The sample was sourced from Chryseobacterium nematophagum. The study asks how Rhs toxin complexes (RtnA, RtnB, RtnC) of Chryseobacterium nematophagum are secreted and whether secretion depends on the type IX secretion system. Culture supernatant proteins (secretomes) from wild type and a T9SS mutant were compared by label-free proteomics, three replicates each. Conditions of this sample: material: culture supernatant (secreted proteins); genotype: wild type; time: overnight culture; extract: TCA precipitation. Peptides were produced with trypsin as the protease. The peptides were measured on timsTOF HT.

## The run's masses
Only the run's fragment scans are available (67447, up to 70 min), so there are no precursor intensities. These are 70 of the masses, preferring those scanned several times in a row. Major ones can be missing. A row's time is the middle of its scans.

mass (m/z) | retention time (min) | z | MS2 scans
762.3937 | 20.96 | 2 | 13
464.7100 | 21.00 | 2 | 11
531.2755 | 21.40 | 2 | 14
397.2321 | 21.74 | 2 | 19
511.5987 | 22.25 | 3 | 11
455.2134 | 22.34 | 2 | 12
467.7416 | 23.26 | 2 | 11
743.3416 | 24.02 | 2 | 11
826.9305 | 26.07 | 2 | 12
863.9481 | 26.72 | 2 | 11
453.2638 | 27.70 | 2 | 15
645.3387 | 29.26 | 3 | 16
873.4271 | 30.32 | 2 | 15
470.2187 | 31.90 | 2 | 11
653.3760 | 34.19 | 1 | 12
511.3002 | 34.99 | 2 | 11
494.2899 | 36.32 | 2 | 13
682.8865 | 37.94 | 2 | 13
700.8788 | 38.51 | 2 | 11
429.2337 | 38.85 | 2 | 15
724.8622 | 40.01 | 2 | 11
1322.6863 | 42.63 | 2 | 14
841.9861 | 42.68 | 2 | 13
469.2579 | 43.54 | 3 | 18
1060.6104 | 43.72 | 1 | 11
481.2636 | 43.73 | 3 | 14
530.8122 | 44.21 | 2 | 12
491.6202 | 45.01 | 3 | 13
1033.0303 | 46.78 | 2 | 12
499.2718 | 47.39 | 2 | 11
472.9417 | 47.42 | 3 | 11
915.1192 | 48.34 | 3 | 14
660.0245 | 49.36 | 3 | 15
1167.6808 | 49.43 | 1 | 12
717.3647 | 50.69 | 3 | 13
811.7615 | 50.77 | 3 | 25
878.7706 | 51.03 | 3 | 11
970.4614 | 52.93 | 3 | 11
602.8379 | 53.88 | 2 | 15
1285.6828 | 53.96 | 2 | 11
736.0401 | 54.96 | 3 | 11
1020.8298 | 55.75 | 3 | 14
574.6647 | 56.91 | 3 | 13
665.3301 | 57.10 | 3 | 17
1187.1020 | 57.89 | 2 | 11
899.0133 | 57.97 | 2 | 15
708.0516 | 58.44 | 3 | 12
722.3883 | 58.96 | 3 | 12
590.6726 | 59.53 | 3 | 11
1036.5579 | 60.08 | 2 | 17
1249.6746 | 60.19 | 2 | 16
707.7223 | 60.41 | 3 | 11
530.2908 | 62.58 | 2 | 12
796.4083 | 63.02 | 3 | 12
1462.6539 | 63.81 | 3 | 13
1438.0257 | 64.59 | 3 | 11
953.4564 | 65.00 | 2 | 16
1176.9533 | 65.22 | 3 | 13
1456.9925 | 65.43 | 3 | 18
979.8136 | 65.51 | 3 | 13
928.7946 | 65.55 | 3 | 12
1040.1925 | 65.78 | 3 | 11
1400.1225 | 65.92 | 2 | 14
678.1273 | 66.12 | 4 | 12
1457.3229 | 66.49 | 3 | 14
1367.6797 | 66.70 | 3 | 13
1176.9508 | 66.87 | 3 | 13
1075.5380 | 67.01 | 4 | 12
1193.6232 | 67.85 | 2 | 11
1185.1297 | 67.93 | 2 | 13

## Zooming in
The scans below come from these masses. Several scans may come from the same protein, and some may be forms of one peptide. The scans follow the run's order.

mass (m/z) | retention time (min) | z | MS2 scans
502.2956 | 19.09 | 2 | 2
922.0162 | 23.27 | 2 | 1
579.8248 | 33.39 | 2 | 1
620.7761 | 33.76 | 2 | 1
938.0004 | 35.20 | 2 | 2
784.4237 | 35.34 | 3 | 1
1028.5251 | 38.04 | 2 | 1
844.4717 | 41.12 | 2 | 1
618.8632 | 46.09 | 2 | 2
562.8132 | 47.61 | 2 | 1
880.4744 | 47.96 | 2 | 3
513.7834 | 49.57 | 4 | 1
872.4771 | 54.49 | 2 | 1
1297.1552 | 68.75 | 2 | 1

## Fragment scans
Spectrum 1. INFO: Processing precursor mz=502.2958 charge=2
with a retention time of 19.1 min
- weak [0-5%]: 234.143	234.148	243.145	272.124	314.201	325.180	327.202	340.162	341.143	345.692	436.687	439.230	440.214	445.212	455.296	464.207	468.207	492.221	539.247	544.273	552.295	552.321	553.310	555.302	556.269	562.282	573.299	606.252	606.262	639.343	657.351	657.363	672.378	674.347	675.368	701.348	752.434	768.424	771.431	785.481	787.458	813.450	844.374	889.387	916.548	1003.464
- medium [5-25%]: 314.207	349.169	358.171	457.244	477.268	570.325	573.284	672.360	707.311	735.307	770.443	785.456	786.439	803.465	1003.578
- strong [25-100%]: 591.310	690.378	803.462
Assigned peaks: 803.462 [y7], 690.378 [y6], 591.310 [y5], 1003.578 [p], 477.268 [y4], 770.443 [b7], 349.169 [y3], 786.439 [y7-NH3], 785.456 [y7-H2O], 358.171 [int. NKD], 672.360 [y6-H2O], 314.207 [b3], 573.299 [y5-H2O], 916.548 [y8], 234.143 [y2], 752.434 [b7-H2O], 455.296 [int. LVNK], 243.145 [int. NK], 327.202 [int. LVN], 345.692 [y6^2]
Sequence: SILVNKDSK
Conf.: almost certain

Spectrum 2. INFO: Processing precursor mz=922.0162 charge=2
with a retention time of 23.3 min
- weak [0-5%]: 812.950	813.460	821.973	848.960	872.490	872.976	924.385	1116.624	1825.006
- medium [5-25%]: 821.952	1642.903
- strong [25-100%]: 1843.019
Assigned peaks: 1843.019 [p], 1642.903 [y15], 821.952 [y15^2], 848.960 [b16^2], 1116.624 [y10], 812.950 [y15-H2O^2], 872.490 [y16^2]
Sequence: VTPAKTEVATVEKENVK
Conf.: highly likely

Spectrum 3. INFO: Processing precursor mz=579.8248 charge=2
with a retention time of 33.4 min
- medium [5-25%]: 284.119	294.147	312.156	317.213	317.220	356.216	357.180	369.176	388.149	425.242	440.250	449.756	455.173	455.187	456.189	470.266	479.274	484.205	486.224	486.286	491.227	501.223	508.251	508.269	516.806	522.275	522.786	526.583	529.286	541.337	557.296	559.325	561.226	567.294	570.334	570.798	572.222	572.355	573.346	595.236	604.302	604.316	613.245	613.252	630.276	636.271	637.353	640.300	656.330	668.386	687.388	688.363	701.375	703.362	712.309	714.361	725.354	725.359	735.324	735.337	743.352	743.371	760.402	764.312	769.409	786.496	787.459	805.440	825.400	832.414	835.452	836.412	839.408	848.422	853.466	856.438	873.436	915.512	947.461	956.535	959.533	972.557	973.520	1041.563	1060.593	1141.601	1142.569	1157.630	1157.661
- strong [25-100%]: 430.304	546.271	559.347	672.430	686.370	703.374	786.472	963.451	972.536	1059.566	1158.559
Assigned peaks: 1059.566 [y10], 559.347 [y5], 972.536 [y9], 672.430 [y6], 786.472 [y7], 430.304 [y4], 317.220 [y3], 915.512 [y8], 388.149 [int. SGEN], 541.337 [y5-H2O], 486.224 [int. ENIE], 356.216 [int. IEL], 449.756 [y8-NH3^2], 712.309 [b7-NH3], 1041.563 [y10-H2O], 825.400 [b8-NH3]
Sequence: VSGENIELIGK
Conf.: almost certain

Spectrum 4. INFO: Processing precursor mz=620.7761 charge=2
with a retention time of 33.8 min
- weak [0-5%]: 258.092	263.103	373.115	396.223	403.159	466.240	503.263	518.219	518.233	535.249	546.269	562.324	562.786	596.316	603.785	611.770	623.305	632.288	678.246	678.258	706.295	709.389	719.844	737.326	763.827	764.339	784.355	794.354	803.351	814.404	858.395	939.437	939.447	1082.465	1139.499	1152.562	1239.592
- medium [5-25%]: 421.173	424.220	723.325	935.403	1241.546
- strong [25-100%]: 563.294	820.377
Assigned peaks: 820.377 [y7], 563.294 [y5], 935.403 [y8], 723.325 [y6], 421.173 [b4], 1082.465 [y9], 706.295 [y6-NH3], 258.092 [int. PC[Carbamidomethyl]], 373.115 [int. DPC[Carbamidomethyl]], 611.770 [p-H2O^2], 803.351 [y7-NH3], 403.159 [b4-H2O], 466.240 [y4], 546.269 [y5-NH3], 678.258 [b6], 1139.499 [y10], 263.103 [int. FD], 518.219 [b5]
Sequence: TGFDPC[Carbamidomethyl]PSGFR
Conf.: almost certain

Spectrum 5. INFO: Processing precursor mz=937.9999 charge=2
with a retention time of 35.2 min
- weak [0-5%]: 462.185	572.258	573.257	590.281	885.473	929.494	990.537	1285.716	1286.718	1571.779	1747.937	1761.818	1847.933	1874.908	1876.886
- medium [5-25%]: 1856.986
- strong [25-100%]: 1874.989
Assigned peaks: 1874.989 [p], 929.494 [p-NH3^2], 590.281 [b6], 1286.718 [y13 13C], 573.257 [b6-NH3], 885.473 [b9], 1285.716 [y13], 990.537 [y10], 462.185 [b5]
Sequence: ESGSTKPVVGFIAGQ[Deamidated]TAPK
Conf.: about even

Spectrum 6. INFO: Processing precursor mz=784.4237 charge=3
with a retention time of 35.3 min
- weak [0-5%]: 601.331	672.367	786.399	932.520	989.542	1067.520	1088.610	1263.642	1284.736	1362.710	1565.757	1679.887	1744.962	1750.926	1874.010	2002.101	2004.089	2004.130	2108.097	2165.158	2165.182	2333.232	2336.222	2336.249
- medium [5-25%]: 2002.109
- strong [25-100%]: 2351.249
Assigned peaks: 2351.249 [p], 1284.736 [y13], 1874.010 [y19], 1744.962 [y18], 989.542 [y10], 1362.710 [b12], 2002.101 [y20], 672.367 [y7], 1088.610 [y11], 1679.887 [b15], 1067.520 [b9], 601.331 [y6], 2165.158 [y21], 1263.642 [b11], 932.520 [y9], 1750.926 [b16], 2108.097 [b20]
Sequence: WYKESGSTKPVVGFIAGQTAPK
Conf.: almost certain

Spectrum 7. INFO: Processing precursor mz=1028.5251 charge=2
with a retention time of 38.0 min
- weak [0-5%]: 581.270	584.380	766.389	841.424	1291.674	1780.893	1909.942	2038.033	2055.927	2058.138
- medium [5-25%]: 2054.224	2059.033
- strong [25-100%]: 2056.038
Assigned peaks: 2056.038 [p], 1909.942 [b19], 766.389 [b8], 1780.893 [b18], 841.424 [b17^2], 581.270 [b6]
Sequence: GGSEHLGKPVFN[Deamidated]TVADAVEK
Conf.: more likely than not

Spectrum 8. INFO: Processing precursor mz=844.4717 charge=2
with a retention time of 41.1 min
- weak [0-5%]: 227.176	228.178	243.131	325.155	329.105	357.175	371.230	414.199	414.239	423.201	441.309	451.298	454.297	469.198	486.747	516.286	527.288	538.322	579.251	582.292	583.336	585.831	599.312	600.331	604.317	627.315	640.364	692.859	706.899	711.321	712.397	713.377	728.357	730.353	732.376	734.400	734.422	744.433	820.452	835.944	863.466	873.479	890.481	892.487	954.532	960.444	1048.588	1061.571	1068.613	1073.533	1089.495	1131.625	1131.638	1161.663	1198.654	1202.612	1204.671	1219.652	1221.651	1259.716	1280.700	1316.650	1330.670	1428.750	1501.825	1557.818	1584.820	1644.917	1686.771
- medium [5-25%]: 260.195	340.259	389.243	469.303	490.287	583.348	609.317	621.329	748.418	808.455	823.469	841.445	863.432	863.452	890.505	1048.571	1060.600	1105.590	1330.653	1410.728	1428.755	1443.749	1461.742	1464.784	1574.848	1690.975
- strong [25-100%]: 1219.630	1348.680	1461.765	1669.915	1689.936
Assigned peaks: 1461.765 [y13], 1219.630 [y11], 1348.680 [y12], 1574.848 [y14], 621.329 [y5], 340.259 [b3], 1105.590 [y10], 1443.749 [y13-H2O], 490.287 [y4], 583.348 [b5], 863.452 [y7], 1410.728 [b13-H2O], 260.195 [y2], 389.243 [y3], 469.303 [b4], 808.455 [b8-NH3], 1048.571 [y9], 1202.612 [y11-NH3], 734.422 [y6], 1557.818 [y14-NH3], 1428.750 [b13], 227.176 [b2], 441.309 [a4], 357.175 [int. LEN], 1198.654 [b11], 1330.670 [y12-H2O], 835.944 [p-NH3^2], 414.199 [int. LENG], 640.364 [b6], 371.230 [y3-H2O], 954.532 [b9], 451.298 [b4-H2O]
Sequence: IILENGGKELMTEIK
Conf.: almost certain

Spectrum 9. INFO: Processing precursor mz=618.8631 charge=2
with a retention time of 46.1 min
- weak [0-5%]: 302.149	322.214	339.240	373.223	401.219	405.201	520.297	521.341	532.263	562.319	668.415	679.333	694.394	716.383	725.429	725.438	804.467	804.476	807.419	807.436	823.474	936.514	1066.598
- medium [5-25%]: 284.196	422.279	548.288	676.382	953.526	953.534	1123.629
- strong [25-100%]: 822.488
Assigned peaks: 822.488 [y7], 953.526 [y8], 1123.629 [y10], 284.196 [b3], 422.279 [y3], 676.382 [int. PGFVFK], 548.288 [int. PGFVF], 725.438 [y6], 401.219 [int. PGFV], 562.319 [y10^2], 521.341 [y4], 668.415 [y5], 1066.598 [y9], 302.149 [int. PGF], 936.514 [y8-NH3], 716.383 [b7]
Sequence: IGIMPGFVFKK
Conf.: almost certain

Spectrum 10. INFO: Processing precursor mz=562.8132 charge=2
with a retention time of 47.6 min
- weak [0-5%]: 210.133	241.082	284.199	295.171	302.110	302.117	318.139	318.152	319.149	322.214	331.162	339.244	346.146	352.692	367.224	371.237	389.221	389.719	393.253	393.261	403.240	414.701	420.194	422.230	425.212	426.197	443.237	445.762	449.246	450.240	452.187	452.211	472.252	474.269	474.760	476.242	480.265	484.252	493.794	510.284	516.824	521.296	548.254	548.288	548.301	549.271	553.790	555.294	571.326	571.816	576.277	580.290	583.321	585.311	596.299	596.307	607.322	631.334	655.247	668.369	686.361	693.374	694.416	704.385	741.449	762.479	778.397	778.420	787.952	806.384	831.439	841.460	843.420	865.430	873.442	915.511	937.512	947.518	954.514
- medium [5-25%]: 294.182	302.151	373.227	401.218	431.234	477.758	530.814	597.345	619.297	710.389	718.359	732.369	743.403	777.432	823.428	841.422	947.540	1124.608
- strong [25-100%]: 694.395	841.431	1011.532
Compared with scan 9, the neutral mass is about 112.10 Da lighter. The peaks in common include that scan's b3. Moved by the same mass: scan 9's y8 to 841.431 (y7 here), y9 to 954.514 (y8 here), y10 to 1011.532 (y9 here).
Assigned peaks: 694.395 [y6], 1011.532 [y9], 841.431 [y7], 401.218 [int. PGFV], 302.151 [int. PGF], 947.540 [y9-CH4SO], 777.432 [y7-CH4SO], 431.234 [b4], 530.814 [p-CH4SO^2], 597.345 [y5], 294.182 [y2], 732.369 [b7], 477.758 [y8^2], 831.439 [b8], 954.514 [y8], 548.288 [int. PGFVF], 284.199 [b3], 704.385 [a7], 318.152 [int. GIM[Oxidation]], 585.311 [b6], 393.253 [y3], 302.117 [int. M[Oxidation]PG], 403.240 [a4], 445.762 [y8-CH4SO^2], 510.284 [b5-H2O]
Sequence: IGIM[Oxidation]PGFVFK
Conf.: almost certain

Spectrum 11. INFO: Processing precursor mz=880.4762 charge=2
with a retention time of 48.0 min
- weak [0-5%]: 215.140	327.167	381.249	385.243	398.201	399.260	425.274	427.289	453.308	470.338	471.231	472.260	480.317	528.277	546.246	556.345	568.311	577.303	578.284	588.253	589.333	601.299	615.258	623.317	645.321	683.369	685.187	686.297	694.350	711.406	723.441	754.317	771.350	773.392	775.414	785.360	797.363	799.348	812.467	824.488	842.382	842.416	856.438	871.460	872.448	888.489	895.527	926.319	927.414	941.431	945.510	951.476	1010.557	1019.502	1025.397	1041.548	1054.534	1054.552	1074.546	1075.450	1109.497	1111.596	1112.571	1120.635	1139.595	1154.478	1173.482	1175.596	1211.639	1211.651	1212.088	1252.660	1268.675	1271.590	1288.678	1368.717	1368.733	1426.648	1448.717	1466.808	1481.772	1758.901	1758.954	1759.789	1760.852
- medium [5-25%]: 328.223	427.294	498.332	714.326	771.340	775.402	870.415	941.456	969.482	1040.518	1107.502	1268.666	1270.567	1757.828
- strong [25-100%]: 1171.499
Assigned peaks: 775.402 [y7], 945.510 [y9], 1175.596 [y11], 1074.546 [y10], 871.460 [p-H2O^2], 472.260 [b4], 824.488 [y8-CH4SO], 1111.596 [y11-CH4SO], 872.448 [b8], 711.406 [y7-CH4SO], 1010.557 [y10-CH4SO], 1448.717 [y13], 1288.678 [y12], 888.489 [y8]
Sequence: VIVC[Carbamidomethyl]ITEGIPVADM[Oxidation]VK
Conf.: highly likely

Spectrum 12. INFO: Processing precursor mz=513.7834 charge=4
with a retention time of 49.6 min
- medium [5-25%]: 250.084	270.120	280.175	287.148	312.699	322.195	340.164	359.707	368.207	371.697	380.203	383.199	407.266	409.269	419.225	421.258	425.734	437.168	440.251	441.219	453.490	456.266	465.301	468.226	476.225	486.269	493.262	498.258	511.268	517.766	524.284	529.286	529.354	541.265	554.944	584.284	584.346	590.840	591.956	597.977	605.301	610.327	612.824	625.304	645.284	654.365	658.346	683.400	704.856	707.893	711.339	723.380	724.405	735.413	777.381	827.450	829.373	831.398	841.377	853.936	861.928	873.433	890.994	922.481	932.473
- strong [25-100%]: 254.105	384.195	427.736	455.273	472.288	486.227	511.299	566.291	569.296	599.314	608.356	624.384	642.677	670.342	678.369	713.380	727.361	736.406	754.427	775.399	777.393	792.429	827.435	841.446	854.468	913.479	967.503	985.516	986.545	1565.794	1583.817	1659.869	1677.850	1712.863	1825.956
Against scan 8, the neutral mass is about 364.18 Da heavier. Moved by the same mass: that scan's y2 to 624.384 (y5 here), y4 to 854.468 (y7 here), y5 to 985.516 (y8 here), y11 to 1583.817 (y14 here), y12 to 1712.863 (y15 here).
Assigned peaks: 1565.794 [y14-H2O], 1583.817 [y14], 854.468 [y7], 792.429 [y14^2], 1825.956 [y16], 1712.863 [y15], 511.299 [y4], 985.516 [y8], 624.384 [y5], 967.503 [y8-H2O], 678.369 [y11^2], 913.479 [y16^2], 427.736 [y7^2], 736.406 [y6-NH3], 419.225 [y7-NH3^2], 493.262 [y8^2], 380.203 [int. KNH], 312.699 [y5^2], 383.199 [y3], 735.413 [y6-H2O], 368.207 [y6-H2O^2]
Sequence: IILENGGKELMTEIKNHL
Conf.: almost certain

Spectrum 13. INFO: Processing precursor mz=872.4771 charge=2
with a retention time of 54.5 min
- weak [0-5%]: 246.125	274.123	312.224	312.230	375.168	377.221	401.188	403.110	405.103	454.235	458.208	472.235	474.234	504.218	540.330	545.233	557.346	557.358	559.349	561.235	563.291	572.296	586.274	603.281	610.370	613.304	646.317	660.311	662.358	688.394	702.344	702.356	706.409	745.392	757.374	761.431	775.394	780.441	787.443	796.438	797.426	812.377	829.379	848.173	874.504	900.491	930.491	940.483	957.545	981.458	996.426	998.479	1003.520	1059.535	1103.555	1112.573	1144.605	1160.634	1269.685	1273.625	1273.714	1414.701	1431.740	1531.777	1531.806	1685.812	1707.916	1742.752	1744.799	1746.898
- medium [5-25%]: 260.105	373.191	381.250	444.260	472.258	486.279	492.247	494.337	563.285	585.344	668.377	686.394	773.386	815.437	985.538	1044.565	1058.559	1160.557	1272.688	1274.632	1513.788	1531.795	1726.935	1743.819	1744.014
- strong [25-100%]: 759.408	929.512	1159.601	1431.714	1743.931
Compared with scan 11, this peptide measures about 16.00 Da lighter. The peaks in common include scan 11's b4. Moved by the same mass: scan 11's y7 to 759.408, y9 to 929.512, y10 to 1058.559, y11 to 1159.601, y12 to 1272.688.
Assigned peaks: 759.408 [y7], 1159.601 [y11], 929.512 [y9], 1743.931 [p], 1058.559 [y10], 472.258 [b4], 585.344 [b5], 985.538 [b9], 1272.688 [y12], 373.191 [int. IVC[Carbamidomethyl]], 381.250 [int. IPVA], 686.394 [b6], 815.437 [b7], 492.247 [y4], 563.285 [y5], 260.105 [int. VC[Carbamidomethyl]], 668.377 [b6-H2O], 1513.788 [y14-H2O], 613.304 [int. PVADMV], 274.123 [int. C[Carbamidomethyl]I], 377.221 [y3], 1531.777 [y14], 312.230 [b3], 557.346 [a5], 1414.701 [y13-H2O], 662.358 [y6], 957.545 [a9], 375.168 [int. C[Carbamidomethyl]IT], 797.426 [b7-H2O], 474.234 [y4-H2O], 787.443 [a7], 246.125 [int. C[Carbamidomethyl]I-CO]
Sequence: VIVC[Carbamidomethyl]ITEGIPVADMVK
Conf.: almost certain

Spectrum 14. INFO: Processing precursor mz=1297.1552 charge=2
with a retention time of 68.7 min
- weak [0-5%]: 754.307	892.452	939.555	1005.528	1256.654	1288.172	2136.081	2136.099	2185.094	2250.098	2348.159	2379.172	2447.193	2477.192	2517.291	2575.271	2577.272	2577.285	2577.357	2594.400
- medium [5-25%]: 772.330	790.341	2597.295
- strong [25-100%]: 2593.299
Assigned peaks: 2593.299 [p], 790.341 [b8], 772.330 [b8-H2O], 892.452 [y7], 1005.528 [y8], 2136.081 [y19], 2379.172 [y22], 2447.193 [b23]
Sequence: TLEGGC[Carbamidomethyl]TAPIGAFAEIIENQVQFK
Conf.: highly likely

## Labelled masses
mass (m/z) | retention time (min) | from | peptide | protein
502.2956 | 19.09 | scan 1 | SILVNKDSK | sucD
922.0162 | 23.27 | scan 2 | VTPAKTEVATVEKENVK | Protein-disulfide reductase (A0A3M7L9I6)
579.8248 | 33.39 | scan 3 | VSGENIELIGK | Protein-disulfide reductase (A0A3M7L9I6)
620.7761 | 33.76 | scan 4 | TGFDPC[Carbamidomethyl]PSGFR | Fibrobacter succinogenes major paralogous domain-containing protein (A0A3M7L9H8)
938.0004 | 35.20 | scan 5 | ESGSTKPVVGFIAGQ[Deamidated]TAPK (only a guess) | sucD, if the peptide is right
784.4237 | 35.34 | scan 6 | WYKESGSTKPVVGFIAGQTAPK | sucD
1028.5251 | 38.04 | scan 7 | GGSEHLGKPVFN[Deamidated]TVADAVEK (uncertain) | sucD, if the peptide is right
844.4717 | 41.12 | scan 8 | IILENGGKELMTEIK | hemC
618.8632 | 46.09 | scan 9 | IGIMPGFVFKK | sucD
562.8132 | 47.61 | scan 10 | IGIM[Oxidation]PGFVFK | sucD
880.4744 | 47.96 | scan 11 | VIVC[Carbamidomethyl]ITEGIPVADM[Oxidation]VK | sucD
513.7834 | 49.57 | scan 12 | IILENGGKELMTEIKNHL | hemC
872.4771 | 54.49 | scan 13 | VIVC[Carbamidomethyl]ITEGIPVADMVK | sucD
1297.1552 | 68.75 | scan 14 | TLEGGC[Carbamidomethyl]TAPIGAFAEIIENQVQFK | hemC

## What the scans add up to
- Scans 1, 6, 9, 10, 11 and 13: 5 peptides of Succinate--CoA ligase [ADP-forming] subunit alpha (sucD, A0A3M7LBH3). These scans cover residues 2-10, 92-107, 135-145 and 221-242 of its 293 residues. Scans 5 and 7 may belong here too.
- Scans 2 and 3: 2 peptides of Protein-disulfide reductase (D1632_17675, A0A3M7L9I6). These scans cover residues 71-81 and 150-166 of its 689 residues.
- Scans 8, 12 and 14: 3 peptides of Porphobilinogen deaminase (hemC, A0A3M7LFG6). These scans cover residues 229-252 and 285-302 of its 302 residues.